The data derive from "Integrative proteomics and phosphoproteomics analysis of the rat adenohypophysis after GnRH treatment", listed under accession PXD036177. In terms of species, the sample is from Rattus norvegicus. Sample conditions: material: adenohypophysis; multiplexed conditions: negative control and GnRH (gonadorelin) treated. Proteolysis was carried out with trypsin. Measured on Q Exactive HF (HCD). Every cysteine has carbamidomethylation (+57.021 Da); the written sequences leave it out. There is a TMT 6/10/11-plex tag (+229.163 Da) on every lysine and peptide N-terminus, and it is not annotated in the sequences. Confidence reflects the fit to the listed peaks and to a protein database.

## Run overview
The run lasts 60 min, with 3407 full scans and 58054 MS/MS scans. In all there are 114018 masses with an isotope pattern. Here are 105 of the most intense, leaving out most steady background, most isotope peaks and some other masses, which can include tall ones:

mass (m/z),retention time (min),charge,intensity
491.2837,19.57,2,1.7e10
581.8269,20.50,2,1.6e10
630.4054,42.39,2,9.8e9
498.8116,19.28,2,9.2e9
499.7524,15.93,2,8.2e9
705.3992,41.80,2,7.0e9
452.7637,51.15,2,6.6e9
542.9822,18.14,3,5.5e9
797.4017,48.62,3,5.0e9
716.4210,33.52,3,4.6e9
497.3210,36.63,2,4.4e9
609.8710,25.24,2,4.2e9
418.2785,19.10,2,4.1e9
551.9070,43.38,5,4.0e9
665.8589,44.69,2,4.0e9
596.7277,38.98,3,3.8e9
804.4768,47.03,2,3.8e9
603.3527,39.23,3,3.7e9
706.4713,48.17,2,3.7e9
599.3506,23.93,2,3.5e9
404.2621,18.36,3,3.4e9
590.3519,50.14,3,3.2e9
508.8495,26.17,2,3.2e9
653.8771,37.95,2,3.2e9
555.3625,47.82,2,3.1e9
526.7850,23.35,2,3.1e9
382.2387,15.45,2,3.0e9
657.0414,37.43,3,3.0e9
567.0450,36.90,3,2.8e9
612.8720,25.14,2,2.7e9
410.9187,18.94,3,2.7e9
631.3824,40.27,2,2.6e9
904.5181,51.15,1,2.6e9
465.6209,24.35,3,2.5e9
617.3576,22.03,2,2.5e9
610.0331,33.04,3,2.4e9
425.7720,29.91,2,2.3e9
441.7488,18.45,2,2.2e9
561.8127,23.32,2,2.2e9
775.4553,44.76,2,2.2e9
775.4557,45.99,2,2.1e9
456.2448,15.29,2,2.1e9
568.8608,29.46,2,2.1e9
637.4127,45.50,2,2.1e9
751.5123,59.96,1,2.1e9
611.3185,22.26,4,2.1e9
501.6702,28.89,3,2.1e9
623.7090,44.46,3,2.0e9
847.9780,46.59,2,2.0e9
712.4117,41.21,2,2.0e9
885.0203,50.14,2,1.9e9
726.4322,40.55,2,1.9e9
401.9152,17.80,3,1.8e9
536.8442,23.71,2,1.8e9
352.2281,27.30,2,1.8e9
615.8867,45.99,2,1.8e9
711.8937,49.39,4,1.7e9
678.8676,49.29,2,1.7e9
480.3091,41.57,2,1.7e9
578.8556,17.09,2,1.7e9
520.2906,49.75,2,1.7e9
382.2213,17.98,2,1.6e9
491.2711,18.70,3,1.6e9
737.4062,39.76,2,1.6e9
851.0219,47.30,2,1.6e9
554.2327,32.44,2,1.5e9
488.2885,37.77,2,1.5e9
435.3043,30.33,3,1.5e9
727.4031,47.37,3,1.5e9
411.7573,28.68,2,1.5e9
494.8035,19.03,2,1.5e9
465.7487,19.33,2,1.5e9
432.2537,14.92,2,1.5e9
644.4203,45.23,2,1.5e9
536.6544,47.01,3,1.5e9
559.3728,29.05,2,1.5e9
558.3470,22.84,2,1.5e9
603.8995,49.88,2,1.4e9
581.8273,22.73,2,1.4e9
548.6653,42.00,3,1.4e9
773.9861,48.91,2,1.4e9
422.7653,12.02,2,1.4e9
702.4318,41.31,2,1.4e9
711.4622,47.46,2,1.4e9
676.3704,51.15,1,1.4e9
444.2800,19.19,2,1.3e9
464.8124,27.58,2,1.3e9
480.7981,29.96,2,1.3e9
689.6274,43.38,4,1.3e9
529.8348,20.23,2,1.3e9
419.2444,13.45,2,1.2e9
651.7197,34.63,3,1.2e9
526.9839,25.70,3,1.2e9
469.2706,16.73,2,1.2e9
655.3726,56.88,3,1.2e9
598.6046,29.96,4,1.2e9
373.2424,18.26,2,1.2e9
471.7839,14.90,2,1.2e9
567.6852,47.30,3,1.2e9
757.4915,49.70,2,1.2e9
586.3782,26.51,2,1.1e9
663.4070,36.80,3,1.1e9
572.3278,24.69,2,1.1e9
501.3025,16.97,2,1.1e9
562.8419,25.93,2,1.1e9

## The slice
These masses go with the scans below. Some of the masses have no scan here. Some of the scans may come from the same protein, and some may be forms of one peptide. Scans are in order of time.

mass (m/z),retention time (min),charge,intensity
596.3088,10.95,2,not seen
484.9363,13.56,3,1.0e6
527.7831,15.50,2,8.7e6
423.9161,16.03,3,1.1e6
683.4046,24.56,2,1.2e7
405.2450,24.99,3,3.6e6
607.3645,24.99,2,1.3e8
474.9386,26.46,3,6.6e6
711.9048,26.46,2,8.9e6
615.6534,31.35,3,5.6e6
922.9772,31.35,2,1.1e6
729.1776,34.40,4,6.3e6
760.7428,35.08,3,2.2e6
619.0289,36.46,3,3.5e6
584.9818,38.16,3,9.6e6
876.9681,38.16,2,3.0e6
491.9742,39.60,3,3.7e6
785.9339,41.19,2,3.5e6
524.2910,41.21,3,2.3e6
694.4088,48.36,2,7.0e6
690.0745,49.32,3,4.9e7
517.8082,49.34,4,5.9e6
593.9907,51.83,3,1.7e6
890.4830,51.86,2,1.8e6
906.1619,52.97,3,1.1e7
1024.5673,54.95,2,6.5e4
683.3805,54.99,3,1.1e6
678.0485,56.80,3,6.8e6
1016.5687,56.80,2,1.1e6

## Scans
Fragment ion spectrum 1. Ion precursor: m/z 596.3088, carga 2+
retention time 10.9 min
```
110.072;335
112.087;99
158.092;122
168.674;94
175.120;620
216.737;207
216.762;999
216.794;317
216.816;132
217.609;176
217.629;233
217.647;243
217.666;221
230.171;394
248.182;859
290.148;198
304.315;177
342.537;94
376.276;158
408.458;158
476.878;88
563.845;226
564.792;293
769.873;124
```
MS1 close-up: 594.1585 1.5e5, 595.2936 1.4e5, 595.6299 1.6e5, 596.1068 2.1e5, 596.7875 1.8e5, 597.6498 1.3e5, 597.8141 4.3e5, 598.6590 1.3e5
Peak annotations: -
Call: no confident match

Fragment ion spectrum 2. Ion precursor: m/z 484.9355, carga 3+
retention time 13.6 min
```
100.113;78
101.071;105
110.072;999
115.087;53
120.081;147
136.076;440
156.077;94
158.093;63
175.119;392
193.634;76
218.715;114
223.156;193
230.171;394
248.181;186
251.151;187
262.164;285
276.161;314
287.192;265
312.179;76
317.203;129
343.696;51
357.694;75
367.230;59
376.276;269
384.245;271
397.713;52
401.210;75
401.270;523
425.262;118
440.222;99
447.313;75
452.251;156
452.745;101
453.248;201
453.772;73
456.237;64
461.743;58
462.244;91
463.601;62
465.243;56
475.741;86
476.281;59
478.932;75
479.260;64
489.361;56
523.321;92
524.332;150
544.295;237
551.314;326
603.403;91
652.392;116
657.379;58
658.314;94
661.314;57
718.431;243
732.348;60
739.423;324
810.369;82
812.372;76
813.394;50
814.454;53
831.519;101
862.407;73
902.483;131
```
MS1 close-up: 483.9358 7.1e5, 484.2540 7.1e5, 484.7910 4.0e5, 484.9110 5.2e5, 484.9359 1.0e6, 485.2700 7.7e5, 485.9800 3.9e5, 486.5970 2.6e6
Peak annotations:
175.119 → y1 +R
312.179 → y2 +H
425.262 → y3 +I
524.332 → y4 +V
652.392 → y5 +Q
739.423 → y6 +S
902.483 → y7 +Y
317.203 → b1 +S
551.314 → b3 +PH
276.161 → b3^2
357.694 → b4^2 +Y
401.210 → b5^2 +S
465.243 → b6^2 +Q
158.093 → y1-NH3
456.237 → b6-H2O^2
523.321 → a3
478.932 → precursor-H2O^3
479.260 → precursor-NH3^3
223.156 → internal-IH-CO
251.151 → internal-IH
101.071 → imm(Q)
110.072 → imm(H)
136.076 → imm(Y)
230.171 → cleaved tag
Call: SPHYSQVIHR [0.99]
From: Methanethiol oxidase (Selenbp1, Q8VIF7)

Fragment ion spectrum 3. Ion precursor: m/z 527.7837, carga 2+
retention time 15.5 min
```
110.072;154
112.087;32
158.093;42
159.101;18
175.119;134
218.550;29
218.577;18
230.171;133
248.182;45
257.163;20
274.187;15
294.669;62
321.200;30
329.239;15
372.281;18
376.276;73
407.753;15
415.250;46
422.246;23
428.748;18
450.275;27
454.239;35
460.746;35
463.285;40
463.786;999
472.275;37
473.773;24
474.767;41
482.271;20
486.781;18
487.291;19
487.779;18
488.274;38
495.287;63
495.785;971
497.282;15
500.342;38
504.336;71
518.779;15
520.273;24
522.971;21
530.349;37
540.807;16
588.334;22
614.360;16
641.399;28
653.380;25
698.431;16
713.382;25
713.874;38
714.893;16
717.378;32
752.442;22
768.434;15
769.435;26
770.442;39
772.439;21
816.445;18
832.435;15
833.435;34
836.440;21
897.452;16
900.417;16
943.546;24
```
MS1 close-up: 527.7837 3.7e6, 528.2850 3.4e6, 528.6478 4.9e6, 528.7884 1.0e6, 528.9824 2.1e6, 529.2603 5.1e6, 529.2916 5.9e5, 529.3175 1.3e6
Peak annotations:
175.119 → y1 +R
274.187 → y2 +V
158.093 → y1-NH3
257.163 → y2-NH3
614.360 → y6-CH4SO
472.275 → b2-H2O
717.378 → b5-CH4SO
816.445 → b6-CH4SO
495.785 → precursor-CH4SO^2
518.779 → precursor-H2O^2
112.087 → imm(R-NH3)
230.171 → cleaved tag
Call: M(ox)LSGM(ox)VR [0.90]
From: Lysine--tRNA ligase (Kars1, Q5XIM7)

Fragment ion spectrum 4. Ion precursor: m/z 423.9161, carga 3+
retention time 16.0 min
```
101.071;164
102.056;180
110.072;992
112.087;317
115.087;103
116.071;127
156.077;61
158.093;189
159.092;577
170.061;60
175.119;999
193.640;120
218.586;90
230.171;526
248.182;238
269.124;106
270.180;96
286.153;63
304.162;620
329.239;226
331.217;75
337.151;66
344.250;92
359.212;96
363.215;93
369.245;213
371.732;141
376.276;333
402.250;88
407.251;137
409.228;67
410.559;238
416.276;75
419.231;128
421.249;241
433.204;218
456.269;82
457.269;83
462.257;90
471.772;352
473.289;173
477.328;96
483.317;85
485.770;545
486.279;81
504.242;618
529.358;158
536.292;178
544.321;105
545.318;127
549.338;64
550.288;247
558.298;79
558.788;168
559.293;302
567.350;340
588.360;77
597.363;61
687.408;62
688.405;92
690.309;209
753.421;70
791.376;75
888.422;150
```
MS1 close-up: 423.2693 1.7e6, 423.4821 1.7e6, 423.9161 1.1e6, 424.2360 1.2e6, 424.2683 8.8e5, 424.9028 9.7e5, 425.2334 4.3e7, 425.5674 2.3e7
Peak annotations:
175.119 → y1 +R
402.250 → y3 +VQ
473.289 → y4 +A
544.321 → y5 +A
329.239 → b1 +V
483.317 → b3 +PG
597.363 → b4 +N
158.093 → y1-NH3
286.153 → y2-NH3
456.269 → y4-NH3
101.071 → imm(Q)
112.087 → imm(R-NH3)
230.171 → cleaved tag
Call: VPGNQAAVQR picked at isotope +1 [0.99]
From: Chromodomain-helicase-DNA-binding protein 8 (Chd8, Q9JIX5)

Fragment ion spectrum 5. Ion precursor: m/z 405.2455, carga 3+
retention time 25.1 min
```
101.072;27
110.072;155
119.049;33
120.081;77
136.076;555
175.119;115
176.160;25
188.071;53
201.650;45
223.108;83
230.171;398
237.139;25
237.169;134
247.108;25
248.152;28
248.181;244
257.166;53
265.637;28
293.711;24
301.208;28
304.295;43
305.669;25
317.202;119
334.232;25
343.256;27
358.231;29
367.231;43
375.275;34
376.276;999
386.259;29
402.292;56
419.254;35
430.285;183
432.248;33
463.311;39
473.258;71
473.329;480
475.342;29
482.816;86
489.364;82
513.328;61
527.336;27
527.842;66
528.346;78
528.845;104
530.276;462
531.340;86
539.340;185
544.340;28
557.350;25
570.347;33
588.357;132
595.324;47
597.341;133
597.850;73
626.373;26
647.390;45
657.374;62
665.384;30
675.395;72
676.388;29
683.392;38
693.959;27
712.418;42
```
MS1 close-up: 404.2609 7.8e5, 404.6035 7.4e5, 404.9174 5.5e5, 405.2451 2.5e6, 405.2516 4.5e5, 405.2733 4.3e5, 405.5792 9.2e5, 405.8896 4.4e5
Peak annotations:
376.276 → y1 +K
539.340 → y2 +Y
626.373 → y3 +S
683.392 → y4 +G
317.202 → b1 +S
430.285 → b2 +I
531.340 → b3 +T
588.357 → b4 +G
675.395 → b5 +S
665.384 → y4-H2O
513.328 → b3-H2O
570.347 → b4-H2O
657.374 → b5-H2O
402.292 → a2
647.390 → a5
136.076 → imm(Y)
230.171 → cleaved tag
Call: SITGSYK [0.99]
From: Lysine--tRNA ligase (Kars1, Q5XIM7)

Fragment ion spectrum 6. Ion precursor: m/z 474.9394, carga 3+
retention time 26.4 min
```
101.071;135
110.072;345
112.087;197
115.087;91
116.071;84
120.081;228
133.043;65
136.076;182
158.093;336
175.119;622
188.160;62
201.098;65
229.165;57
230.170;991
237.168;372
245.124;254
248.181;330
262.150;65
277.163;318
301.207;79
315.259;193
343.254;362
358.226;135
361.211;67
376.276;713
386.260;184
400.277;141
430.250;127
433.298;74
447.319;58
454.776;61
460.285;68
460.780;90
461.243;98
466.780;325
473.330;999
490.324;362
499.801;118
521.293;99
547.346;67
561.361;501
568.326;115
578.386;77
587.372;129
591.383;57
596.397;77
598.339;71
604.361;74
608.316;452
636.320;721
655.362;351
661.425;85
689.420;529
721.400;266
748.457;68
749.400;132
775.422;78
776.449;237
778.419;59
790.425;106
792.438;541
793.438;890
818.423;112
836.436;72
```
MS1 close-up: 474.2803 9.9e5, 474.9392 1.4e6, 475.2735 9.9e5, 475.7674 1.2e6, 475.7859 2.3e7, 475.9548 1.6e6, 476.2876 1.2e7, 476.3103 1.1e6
Peak annotations:
376.276 → y1 +K
473.330 → y2 +P
237.168 → y2^2
587.372 → y3 +N
358.226 → b1 +Q
521.293 → b2 +Y
636.320 → b3 +D
749.400 → b4 +I
836.436 → b5 +S
818.423 → b5-H2O
101.071 → imm(Q)
136.076 → imm(Y)
230.170 → cleaved tag
Call: QYDISNPK [0.99]
From: Methanethiol oxidase (Selenbp1, Q8VIF7)

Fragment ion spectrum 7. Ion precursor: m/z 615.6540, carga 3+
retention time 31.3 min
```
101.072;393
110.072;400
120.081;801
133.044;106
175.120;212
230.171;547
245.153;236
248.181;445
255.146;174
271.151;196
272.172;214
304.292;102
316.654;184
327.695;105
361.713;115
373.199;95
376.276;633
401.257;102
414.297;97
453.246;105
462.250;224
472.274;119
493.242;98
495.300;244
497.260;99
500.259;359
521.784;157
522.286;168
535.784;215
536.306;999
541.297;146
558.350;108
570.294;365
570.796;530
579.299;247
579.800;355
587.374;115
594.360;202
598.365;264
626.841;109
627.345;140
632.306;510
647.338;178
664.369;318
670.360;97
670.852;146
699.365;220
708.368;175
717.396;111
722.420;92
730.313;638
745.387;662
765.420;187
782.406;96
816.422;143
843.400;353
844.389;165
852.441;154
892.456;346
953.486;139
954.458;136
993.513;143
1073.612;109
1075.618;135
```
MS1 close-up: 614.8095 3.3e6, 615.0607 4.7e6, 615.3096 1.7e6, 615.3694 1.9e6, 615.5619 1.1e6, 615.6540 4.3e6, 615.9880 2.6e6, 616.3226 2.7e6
Peak annotations:
376.276 → y1 +K
536.306 → y2 +C
664.369 → y3 +Q
765.420 → y4 +T
852.441 → y5 +S
953.486 → y6 +T
472.274 → b2 +NQ
632.306 → b3 +C
745.387 → b4 +L
892.456 → b5 +F
993.513 → b6 +T
647.338 → y3-NH3
717.396 → a4
101.072 → imm(Q)
120.081 → imm(F)
133.044 → imm(C(cam))
230.171 → cleaved tag
Call: NQCLFTSTQCK [0.99]
From: Zinc finger protein 346 (Zfp346, A0A0G2K7Z1)

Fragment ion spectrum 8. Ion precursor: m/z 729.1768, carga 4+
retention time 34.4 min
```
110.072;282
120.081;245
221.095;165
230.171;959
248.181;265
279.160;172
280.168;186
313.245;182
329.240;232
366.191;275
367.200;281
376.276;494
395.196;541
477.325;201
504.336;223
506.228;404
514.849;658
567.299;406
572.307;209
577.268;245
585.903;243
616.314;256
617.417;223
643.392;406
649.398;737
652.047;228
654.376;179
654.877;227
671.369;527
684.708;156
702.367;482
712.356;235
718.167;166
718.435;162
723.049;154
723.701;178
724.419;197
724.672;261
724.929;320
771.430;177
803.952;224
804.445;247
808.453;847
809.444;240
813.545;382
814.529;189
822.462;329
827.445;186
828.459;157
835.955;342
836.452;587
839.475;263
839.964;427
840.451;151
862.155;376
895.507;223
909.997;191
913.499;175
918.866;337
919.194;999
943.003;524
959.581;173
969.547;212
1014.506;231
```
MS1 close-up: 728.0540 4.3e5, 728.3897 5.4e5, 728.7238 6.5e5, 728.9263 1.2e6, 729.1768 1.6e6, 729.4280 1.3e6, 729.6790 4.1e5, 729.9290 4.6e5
Peak annotations:
376.276 → y1 +K
959.581 → y7
643.392 → y10^2 +GLR
808.453 → y14^2
943.003 → y17^2 +PGD
828.459 → y20^3 +LQK
862.155 → y21^3 +T
329.240 → b1 +V
514.849 → b5^2
649.398 → b8^2 +PGD
652.047 → b15^3
724.419 → precursor-H2O^4
724.672 → precursor-NH3^4
230.171 → cleaved tag
724.929 → precursor-NH3^4 M+1
Call: VTLQKPGDSGGEGLRPQIASSK picked at isotope +1 [0.85]; alternatively something unlisted [0.15]
From: Mediator of RNA polymerase II transcription subunit 1 (Med1, D3ZRN2)

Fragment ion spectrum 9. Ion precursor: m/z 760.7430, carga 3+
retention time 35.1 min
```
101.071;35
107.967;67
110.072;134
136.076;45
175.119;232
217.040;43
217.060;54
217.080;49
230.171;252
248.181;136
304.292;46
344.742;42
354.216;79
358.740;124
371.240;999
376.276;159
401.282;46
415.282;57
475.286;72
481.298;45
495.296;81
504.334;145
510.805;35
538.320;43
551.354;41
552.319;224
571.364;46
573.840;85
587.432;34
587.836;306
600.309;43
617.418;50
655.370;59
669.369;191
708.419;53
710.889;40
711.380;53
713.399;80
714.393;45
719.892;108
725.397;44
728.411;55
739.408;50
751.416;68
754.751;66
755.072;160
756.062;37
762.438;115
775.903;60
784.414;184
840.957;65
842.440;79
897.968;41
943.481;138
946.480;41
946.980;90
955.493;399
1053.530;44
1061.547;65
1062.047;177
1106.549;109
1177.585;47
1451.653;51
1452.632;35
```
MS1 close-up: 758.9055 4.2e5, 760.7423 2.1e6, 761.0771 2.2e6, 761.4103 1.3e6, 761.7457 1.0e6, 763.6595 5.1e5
Peak annotations:
175.119 → y1 +R
371.240 → y3 +PV
600.309 → y5 +ND
713.399 → y6 +L
842.440 → y7 +E
943.481 → y8 +T
1106.549 → y9 +Y
1177.585 → y10 +A
1451.653 → y12 +CN
587.432 → b1 +K
358.740 → b2^2 +E
415.282 → b3^2 +I
495.296 → b4^2 +C
552.319 → b5^2 +N
587.836 → b6^2 +A
669.369 → b7^2 +Y
719.892 → b8^2 +T
784.414 → b9^2 +E
840.957 → b10^2 +L
897.968 → b11^2 +N
955.493 → b12^2 +D
354.216 → y3-NH3
710.889 → b8-H2O^2
711.380 → b8-NH3^2
775.903 → b9-NH3^2
946.480 → b12-H2O^2
946.980 → b12-NH3^2
755.072 → precursor-NH3^3
136.076 → imm(Y)
230.171 → cleaved tag
Call: KEICNAYTELNDPVR [0.99]
From: Lysine--tRNA ligase (Kars1, Q5XIM7)

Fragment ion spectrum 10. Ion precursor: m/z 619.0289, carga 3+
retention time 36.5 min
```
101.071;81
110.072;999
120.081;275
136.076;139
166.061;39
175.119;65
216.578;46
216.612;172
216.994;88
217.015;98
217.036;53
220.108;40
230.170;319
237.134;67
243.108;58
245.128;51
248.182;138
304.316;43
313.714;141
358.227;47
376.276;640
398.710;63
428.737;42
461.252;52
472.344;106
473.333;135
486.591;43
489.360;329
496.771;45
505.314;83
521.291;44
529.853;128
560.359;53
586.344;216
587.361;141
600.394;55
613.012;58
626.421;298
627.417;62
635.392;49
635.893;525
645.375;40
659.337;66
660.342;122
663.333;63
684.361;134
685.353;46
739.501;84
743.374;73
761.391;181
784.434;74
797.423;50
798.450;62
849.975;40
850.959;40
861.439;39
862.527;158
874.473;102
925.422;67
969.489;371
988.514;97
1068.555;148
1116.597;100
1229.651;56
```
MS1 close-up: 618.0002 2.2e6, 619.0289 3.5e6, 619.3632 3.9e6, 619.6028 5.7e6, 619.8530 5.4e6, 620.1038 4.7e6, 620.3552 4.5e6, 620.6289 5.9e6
Peak annotations:
376.276 → y1 +K
489.360 → y2 +I
626.421 → y3 +H
313.714 → y3^2
739.501 → y4 +L
660.342 → b4
761.391 → b5 +T
874.473 → b6 +L
988.514 → b7 +N
1229.651 → b9 +QL
743.374 → b5-H2O
101.071 → imm(Q)
110.072 → imm(H)
230.170 → cleaved tag
Call: ETAETLNQLHIK [0.99]
From: Ankyrin repeat domain containing 50 (Ankrd50, F1LWB9)

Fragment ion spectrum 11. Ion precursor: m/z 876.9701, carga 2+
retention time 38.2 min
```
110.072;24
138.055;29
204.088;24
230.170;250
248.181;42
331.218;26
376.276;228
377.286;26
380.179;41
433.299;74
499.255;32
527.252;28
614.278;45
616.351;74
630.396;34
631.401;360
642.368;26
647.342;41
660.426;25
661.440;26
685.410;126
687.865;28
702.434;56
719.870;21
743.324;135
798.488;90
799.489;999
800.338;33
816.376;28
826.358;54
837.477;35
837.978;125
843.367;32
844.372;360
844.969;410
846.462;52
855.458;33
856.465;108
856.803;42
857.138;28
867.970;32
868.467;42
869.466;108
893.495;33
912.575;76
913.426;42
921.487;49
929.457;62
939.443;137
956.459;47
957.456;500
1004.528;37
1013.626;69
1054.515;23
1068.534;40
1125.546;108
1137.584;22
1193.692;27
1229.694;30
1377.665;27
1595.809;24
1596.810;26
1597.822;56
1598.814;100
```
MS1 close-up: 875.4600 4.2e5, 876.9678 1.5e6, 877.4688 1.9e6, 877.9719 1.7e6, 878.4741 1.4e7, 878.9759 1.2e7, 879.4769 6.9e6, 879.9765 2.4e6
Peak annotations:
376.276 → y1 +K
685.410 → y4 +PPD
1137.584 → y8
331.218 → b1 +T
616.351 → b4 +LGD
921.487 → b7 +TGF
1068.534 → b8 +M(ox)
1377.665 → b11 +PPD
1004.528 → b8-CH4SO
893.495 → a7
844.969 → precursor-CH4SO^2
867.970 → precursor-H2O^2
230.170 → cleaved tag
868.467 → precursor-H2O^2 M+1
Call: TLGDTGFM(ox)PPDK [0.90]
From: Serine/threonine-protein phosphatase PGAM5, mitochondrial (Pgam5, Q562B5)

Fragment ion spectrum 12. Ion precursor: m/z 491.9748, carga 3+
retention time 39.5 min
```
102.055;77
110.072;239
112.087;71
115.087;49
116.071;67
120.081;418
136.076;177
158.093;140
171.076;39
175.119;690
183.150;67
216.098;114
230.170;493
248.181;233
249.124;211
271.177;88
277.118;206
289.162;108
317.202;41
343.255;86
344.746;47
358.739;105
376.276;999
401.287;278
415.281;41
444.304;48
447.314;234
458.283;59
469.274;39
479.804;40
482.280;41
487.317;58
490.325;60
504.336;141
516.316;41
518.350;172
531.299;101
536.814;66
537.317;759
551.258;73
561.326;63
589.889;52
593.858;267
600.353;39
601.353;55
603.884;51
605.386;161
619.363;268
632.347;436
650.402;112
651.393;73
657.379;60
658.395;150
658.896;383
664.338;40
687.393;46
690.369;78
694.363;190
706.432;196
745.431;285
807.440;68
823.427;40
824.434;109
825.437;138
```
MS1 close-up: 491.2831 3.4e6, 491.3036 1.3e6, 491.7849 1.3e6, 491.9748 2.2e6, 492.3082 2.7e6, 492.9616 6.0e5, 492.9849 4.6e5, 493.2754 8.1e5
Peak annotations:
175.119 → y1 +R
401.287 → y3 +LL
516.316 → y4 +D
358.739 → b2^2 +KE
415.281 → b3^2 +I
479.804 → b4^2 +E
537.317 → b5^2 +D
593.858 → b6^2 +L
650.402 → b7^2 +L
158.093 → y1-NH3
271.177 → y2-NH3
102.055 → imm(E)
112.087 → imm(R-NH3)
230.170 → cleaved tag
Call: KEIEDLLR [0.98]
From: Chromodomain-helicase-DNA-binding protein 8 (Chd8, Q9JIX5)

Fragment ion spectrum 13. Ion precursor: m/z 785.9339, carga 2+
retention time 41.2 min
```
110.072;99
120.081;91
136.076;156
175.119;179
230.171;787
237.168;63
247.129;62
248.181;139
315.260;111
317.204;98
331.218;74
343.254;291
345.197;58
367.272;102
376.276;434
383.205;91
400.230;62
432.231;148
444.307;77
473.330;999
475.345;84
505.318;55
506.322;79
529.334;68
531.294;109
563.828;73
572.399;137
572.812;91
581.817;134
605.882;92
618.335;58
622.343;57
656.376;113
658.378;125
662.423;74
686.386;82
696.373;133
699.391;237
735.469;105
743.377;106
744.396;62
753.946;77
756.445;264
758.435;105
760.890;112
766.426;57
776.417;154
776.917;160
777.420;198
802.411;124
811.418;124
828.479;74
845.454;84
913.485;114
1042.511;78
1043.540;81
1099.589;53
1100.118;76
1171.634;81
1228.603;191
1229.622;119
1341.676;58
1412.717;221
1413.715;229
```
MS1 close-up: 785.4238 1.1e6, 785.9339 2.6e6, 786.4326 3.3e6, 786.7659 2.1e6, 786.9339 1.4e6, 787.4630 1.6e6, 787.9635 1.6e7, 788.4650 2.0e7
Peak annotations:
175.119 → y1 +R
400.230 → y4 +PAG
743.377 → y8
913.485 → y10 +AV
1042.511 → y11 +E
1228.603 → y12 +W
343.254 → b1 +L
529.334 → b2 +W
658.378 → b3 +E
828.479 → b5 +AV
1171.634 → b9
383.205 → y4-NH3
315.260 → a1
776.917 → precursor-H2O^2
777.420 → precursor-NH3^2
230.171 → cleaved tag
Call: LWEAVSGAQPAGR [0.99]
From: Zinc finger protein 346 (Zfp346, A0A0G2K7Z1)

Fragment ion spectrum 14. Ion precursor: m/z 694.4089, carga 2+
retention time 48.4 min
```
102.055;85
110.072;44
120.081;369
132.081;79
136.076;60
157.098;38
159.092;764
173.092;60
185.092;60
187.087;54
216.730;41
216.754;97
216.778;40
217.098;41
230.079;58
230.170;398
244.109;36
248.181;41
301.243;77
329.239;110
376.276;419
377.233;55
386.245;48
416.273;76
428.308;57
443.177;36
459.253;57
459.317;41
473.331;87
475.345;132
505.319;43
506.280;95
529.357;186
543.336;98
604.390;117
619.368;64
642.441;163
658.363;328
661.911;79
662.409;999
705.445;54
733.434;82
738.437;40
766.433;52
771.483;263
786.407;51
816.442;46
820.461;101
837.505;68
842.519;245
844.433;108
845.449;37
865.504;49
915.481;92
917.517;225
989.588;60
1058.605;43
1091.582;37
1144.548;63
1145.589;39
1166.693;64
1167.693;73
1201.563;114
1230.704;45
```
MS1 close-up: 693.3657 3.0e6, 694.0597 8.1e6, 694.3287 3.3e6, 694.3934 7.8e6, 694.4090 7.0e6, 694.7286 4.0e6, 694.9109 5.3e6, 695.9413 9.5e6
Peak annotations:
376.276 → y1 +K
377.233 → b1 +F
506.280 → b2 +E
619.368 → b3 +L
766.433 → b4 +F
865.504 → b5 +V
705.445 → y4-CH4SO
738.437 → a4
837.505 → a5
662.409 → precursor-CH4SO^2
102.055 → imm(E)
120.081 → imm(F)
230.170 → cleaved tag
Call: FELFVM(ox)K [0.90]
From: Lysine--tRNA ligase (Kars1, Q5XIM7)

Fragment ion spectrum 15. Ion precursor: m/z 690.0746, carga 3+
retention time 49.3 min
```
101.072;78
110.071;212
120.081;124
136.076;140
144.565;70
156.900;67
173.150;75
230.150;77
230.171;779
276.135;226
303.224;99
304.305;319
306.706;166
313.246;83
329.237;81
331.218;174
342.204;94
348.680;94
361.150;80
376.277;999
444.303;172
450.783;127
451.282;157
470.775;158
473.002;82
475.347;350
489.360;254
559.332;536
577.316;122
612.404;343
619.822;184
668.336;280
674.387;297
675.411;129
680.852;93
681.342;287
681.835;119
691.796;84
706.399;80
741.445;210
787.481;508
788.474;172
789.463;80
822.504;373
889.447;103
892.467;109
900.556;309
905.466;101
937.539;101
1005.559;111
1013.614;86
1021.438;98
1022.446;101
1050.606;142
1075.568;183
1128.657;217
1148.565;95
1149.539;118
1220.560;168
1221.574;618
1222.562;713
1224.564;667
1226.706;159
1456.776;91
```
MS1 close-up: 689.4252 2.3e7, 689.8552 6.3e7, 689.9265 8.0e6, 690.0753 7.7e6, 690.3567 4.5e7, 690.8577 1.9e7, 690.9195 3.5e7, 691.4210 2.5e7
Peak annotations:
376.277 → y1 +K
475.347 → y2 +V
612.404 → y3 +H
306.706 → y3^2
741.445 → y4 +E
470.775 → y6^2 +AQ
331.218 → b1 +T
444.303 → b2 +L
674.387 → b4 +TE
787.481 → b5 +L
900.556 → b6 +I
303.224 → a1
342.204 → internal-ILD
101.072 → imm(Q)
110.071 → imm(H)
230.171 → cleaved tag
Call: TLTELILDAQEHVK [0.99]
From: Nucleolar transcription factor 1 (Ubtf, P25977)

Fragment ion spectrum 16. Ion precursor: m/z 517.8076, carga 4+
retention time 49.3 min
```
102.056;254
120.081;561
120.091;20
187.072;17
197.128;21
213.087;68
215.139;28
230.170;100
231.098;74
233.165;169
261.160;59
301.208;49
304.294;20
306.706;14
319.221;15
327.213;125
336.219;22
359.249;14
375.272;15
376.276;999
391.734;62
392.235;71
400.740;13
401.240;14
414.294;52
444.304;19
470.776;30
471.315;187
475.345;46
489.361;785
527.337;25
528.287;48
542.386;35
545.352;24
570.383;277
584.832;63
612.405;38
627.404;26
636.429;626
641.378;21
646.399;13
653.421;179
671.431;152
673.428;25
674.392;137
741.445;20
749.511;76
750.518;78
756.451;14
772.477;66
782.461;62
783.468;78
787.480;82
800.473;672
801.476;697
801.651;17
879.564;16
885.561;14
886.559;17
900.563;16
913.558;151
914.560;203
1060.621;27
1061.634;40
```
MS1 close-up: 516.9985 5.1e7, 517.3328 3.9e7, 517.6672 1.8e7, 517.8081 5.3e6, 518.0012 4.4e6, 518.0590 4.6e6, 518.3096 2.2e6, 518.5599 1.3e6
Same neutral mass as scan 15, in a different charge state and at about the same time. The peaks in common include scan 15's b5, b6, y1, y2, y3, y3^2, y4 and y6^2.
Peak annotations:
376.276 → y1 +K
475.345 → y2 +V
612.405 → y3 +H
306.706 → y3^2
741.445 → y4 +E
470.776 → y6^2 +AQ
528.287 → y7^2 +D
584.832 → y8^2 +L
641.378 → y9^2 +I
444.304 → b2 +TL
545.352 → b3 +T
674.392 → b4 +E
787.480 → b5 +L
900.563 → b6 +I
359.249 → y1-NH3
527.337 → b3-H2O
646.399 → a4
102.056 → imm(E)
230.170 → cleaved tag
Call: TLTELILDAQEHVK [0.99]
From: Nucleolar transcription factor 1 (Ubtf, P25977)

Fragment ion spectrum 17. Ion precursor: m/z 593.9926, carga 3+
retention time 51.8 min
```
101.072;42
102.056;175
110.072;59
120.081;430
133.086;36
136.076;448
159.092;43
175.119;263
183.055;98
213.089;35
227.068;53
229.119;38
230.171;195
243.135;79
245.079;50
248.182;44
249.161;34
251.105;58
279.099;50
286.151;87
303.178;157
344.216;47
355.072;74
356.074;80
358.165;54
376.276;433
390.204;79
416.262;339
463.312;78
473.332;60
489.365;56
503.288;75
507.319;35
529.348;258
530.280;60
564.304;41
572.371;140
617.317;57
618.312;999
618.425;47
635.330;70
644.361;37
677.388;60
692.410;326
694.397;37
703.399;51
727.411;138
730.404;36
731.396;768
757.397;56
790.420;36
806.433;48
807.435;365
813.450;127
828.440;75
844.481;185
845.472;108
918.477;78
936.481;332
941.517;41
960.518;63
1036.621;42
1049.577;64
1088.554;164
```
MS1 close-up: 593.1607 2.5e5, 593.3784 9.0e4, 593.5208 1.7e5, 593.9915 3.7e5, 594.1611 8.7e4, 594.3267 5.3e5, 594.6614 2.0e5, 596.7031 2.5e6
Peak annotations:
175.119 → y1 +R
303.178 → y2 +Q
416.262 → y3 +I
529.348 → y4 +L
692.410 → y5 +Y
807.435 → y6 +D
936.481 → y7 +E
1049.577 → y8 +L
390.204 → b1 +C
503.288 → b2 +L
618.312 → b3 +D
731.396 → b4 +I
844.481 → b5 +L
1088.554 → b7 +ED
286.151 → y2-NH3
790.420 → y6-NH3
918.477 → y7-H2O
703.399 → a4
227.068 → internal-ED-H2O
229.119 → internal-LD
243.135 → internal-LE
245.079 → internal-ED
251.105 → internal-DY-CO
279.099 → internal-DY
101.072 → imm(Q)
102.056 → imm(E)
136.076 → imm(Y)
230.171 → cleaved tag
Call: CLDILEDYLIQR [0.99]
From: Chromodomain-helicase-DNA-binding protein 8 (Chd8, Q9JIX5) (or a close relative)

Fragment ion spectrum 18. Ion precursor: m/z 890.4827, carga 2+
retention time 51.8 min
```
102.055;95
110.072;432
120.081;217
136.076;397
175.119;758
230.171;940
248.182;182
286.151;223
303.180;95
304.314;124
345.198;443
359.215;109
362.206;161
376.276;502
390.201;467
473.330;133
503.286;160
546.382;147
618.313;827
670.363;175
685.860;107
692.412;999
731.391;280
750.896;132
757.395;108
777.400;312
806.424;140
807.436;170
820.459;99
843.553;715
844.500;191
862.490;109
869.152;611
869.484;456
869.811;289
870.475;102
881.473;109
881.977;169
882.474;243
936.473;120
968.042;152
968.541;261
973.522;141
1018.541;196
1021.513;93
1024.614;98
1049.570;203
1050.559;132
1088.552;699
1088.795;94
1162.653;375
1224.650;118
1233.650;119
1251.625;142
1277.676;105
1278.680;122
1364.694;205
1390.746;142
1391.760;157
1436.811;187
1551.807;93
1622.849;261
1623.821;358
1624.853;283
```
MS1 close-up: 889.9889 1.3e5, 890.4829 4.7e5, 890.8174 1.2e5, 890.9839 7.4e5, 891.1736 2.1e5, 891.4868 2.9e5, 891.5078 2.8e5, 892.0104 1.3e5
The same neutral mass as scan 17, at another charge and at about the same time. Recurring here: that scan's b4, b7, y1, y2, y5, y6, y7 and y8.
Peak annotations:
175.119 → y1 +R
303.180 → y2 +Q
692.412 → y5 +YLI
807.436 → y6 +D
936.473 → y7 +E
1049.570 → y8 +L
1162.653 → y9 +I
1277.676 → y10 +D
1390.746 → y11 +L
390.201 → b1 +C
503.286 → b2 +L
618.313 → b3 +D
731.391 → b4 +I
973.522 → b6 +LE
1088.552 → b7 +D
1251.625 → b8 +Y
1364.694 → b9 +L
286.151 → y2-NH3
362.206 → a1
881.473 → precursor-H2O^2
881.977 → precursor-NH3^2
102.055 → imm(E)
136.076 → imm(Y)
230.171 → cleaved tag
882.474 → precursor-NH3^2 M+1
1278.680 → y10 M+1
1391.760 → y11 M+1
Call: CLDILEDYLIQR [0.99]
From: Chromodomain-helicase-DNA-binding protein 8 (Chd8, Q9JIX5) (or a close relative)

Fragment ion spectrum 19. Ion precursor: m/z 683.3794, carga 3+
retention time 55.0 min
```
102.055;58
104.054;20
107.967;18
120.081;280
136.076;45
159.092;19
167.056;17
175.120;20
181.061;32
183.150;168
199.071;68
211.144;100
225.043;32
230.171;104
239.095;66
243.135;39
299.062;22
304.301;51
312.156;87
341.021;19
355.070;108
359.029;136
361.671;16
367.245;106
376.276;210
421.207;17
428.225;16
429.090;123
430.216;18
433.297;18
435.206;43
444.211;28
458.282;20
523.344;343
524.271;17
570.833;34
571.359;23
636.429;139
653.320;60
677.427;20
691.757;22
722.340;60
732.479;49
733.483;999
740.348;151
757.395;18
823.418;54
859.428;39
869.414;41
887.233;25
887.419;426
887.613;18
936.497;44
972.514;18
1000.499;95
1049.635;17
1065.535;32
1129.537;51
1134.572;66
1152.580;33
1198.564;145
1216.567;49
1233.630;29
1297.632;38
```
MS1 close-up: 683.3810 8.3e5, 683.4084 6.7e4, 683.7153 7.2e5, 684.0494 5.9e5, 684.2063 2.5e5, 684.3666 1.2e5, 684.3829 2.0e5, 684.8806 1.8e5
Peak annotations:
376.276 → y1 +K
523.344 → y2 +F
636.429 → y3 +L
733.483 → y4 +P
367.245 → y4^2
524.271 → b2 +M(ox)F
653.320 → b3 +E
740.348 → b4 +S
887.419 → b5 +F
1000.499 → b6 +I
1129.537 → b7 +E
1216.567 → b8 +S
722.340 → b4-H2O
823.418 → b5-CH4SO
869.414 → b5-H2O
936.497 → b6-CH4SO
1152.580 → b8-CH4SO
1198.564 → b8-H2O
1297.632 → b9-H2O
859.428 → a5
183.150 → internal-PL-CO
211.144 → internal-PL
243.135 → internal-IE
102.055 → imm(E)
104.054 → imm(M)
120.081 → imm(F)
230.171 → cleaved tag
Call: M(ox)FESFIESVPLFK [0.99]
From: cAMP-dependent protein kinase type II-alpha regulatory subunit (Prkar2a, P12368)

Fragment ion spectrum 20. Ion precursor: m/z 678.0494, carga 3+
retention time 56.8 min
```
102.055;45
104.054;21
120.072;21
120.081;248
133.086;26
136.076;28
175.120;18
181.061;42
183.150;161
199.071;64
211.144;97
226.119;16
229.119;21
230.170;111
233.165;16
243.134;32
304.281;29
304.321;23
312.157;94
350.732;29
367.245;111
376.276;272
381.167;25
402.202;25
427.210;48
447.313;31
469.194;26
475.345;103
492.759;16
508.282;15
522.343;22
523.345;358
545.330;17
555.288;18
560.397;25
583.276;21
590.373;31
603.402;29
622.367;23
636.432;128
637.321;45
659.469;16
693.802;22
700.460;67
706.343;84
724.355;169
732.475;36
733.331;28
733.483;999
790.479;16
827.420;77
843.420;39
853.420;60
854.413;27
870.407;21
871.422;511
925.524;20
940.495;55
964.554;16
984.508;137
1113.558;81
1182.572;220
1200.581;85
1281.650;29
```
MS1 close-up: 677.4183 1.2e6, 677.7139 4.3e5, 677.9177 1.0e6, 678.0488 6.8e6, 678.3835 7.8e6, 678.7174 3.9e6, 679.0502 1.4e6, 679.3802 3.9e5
Compared with scan 19, this peptide measures about 15.99 Da lighter. Recurring here: that scan's y1, y2, y3, y4 and y4^2. Moved by the same mass: scan 19's b2 to 508.282, b3 to 637.321, b4 to 724.355, b5 to 871.422, b6 to 984.508.
Peak annotations:
376.276 → y1 +K
523.345 → y2 +F
636.432 → y3 +L
733.483 → y4 +P
367.245 → y4^2
508.282 → b2 +MF
637.321 → b3 +E
724.355 → b4 +S
871.422 → b5 +F
984.508 → b6 +I
1113.558 → b7 +E
1200.581 → b8 +S
706.343 → b4-H2O
853.420 → b5-H2O
1182.572 → b8-H2O
1281.650 → b9-H2O
183.150 → internal-PL-CO
211.144 → internal-PL
243.134 → internal-IE
102.055 → imm(E)
104.054 → imm(M)
120.081 → imm(F)
230.170 → cleaved tag
Call: MFESFIESVPLFK [0.99]
From: cAMP-dependent protein kinase type II-alpha regulatory subunit (Prkar2a, P12368)

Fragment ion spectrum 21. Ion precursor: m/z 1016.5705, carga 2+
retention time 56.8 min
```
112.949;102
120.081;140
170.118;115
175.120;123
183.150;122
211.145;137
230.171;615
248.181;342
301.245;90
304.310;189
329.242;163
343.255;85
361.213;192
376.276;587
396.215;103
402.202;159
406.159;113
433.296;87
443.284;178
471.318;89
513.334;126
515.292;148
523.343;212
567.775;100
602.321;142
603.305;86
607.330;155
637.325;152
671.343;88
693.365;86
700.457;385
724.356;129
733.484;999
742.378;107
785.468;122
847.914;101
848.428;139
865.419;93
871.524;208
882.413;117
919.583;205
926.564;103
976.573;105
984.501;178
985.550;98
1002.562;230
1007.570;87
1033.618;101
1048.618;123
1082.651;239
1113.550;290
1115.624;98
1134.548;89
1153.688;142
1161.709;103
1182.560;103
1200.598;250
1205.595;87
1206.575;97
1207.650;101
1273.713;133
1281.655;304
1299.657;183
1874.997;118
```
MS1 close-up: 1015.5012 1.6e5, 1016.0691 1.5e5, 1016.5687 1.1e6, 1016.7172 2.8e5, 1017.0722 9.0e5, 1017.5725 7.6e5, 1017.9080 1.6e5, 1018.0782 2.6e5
The same neutral mass as scan 20, in a different charge state and at about the same time. The peaks in common include scan 20's b3, b4, b6, b7, b8, y1, y2 and y4.
Peak annotations:
376.276 → y1 +K
523.343 → y2 +F
733.484 → y4 +PL
919.583 → y6 +SV
1048.618 → y7 +E
1161.709 → y8 +I
361.213 → b1 +M
637.325 → b3 +FE
724.356 → b4 +S
984.501 → b6 +FI
1113.550 → b7 +E
1200.598 → b8 +S
1299.657 → b9 +V
1182.560 → b8-H2O
1281.655 → b9-H2O
1007.570 → precursor-H2O^2
120.081 → imm(F)
230.171 → cleaved tag
Call: MFESFIESVPLFK [0.99]
From: cAMP-dependent protein kinase type II-alpha regulatory subunit (Prkar2a, P12368)

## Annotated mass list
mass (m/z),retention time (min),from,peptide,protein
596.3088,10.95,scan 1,not assigned,-
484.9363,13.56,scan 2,SPHYSQVIHR,Selenbp1
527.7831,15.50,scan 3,M(ox)LSGM(ox)VR,Kars1
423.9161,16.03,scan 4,VPGNQAAVQR picked at isotope +1,Chd8
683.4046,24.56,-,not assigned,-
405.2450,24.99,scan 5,SITGSYK,Kars1
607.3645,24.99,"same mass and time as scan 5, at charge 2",SITGSYK,Kars1
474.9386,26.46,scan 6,QYDISNPK,Selenbp1
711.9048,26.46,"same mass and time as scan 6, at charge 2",QYDISNPK,Selenbp1
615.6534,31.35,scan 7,NQCLFTSTQCK,Zfp346
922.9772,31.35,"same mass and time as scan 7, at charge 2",NQCLFTSTQCK,Zfp346
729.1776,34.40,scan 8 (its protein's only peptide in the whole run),VTLQKPGDSGGEGLRPQIASSK picked at isotope +1,Med1 (rests on one peptide)
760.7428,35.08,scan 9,KEICNAYTELNDPVR,Kars1
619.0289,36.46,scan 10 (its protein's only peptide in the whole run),ETAETLNQLHIK,Ankrd50 (rests on one peptide)
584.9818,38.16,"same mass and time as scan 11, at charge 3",TLGDTGFM(ox)PPDK,Pgam5
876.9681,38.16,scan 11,TLGDTGFM(ox)PPDK,Pgam5
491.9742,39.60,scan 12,KEIEDLLR,Chd8
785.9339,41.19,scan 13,LWEAVSGAQPAGR,Zfp346
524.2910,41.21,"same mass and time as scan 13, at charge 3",LWEAVSGAQPAGR,Zfp346
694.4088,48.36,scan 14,FELFVM(ox)K,Kars1
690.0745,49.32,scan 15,TLTELILDAQEHVK,Ubtf
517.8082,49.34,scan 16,TLTELILDAQEHVK,Ubtf
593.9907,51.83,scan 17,CLDILEDYLIQR,Chd8 (or a close relative)
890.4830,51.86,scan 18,CLDILEDYLIQR,Chd8 (or a close relative)
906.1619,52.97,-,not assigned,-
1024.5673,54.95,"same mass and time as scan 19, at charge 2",M(ox)FESFIESVPLFK,Prkar2a
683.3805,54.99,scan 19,M(ox)FESFIESVPLFK,Prkar2a
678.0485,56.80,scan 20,MFESFIESVPLFK,Prkar2a
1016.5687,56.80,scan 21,MFESFIESVPLFK,Prkar2a

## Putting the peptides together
- Scans 2 and 6: 2 peptides of Methanethiol oxidase (Selenbp1, Q8VIF7). These scans cover residues 53-62 and 334-341 of its 472 residues.
- Scans 3, 5, 9 and 14: 4 peptides of Lysine--tRNA ligase (Kars1, Q5XIM7). These scans cover residues 386-399 and 515-536 of its 626 residues.
- Scans 4, 12, 17 and 18: 3 peptides of Chromodomain-helicase-DNA-binding protein 8 (Chd8, Q9JIX5). These scans cover residues 228-237, 1161-1172 and 1301-1308 of its 2581 residues. 1 of the peptides could also come from a close relative.
- Scans 7 and 13: 2 peptides of Zinc finger protein 346 (Zfp346, A0A0G2K7Z1). These scans cover residues 44-56 and 66-76 of its 294 residues.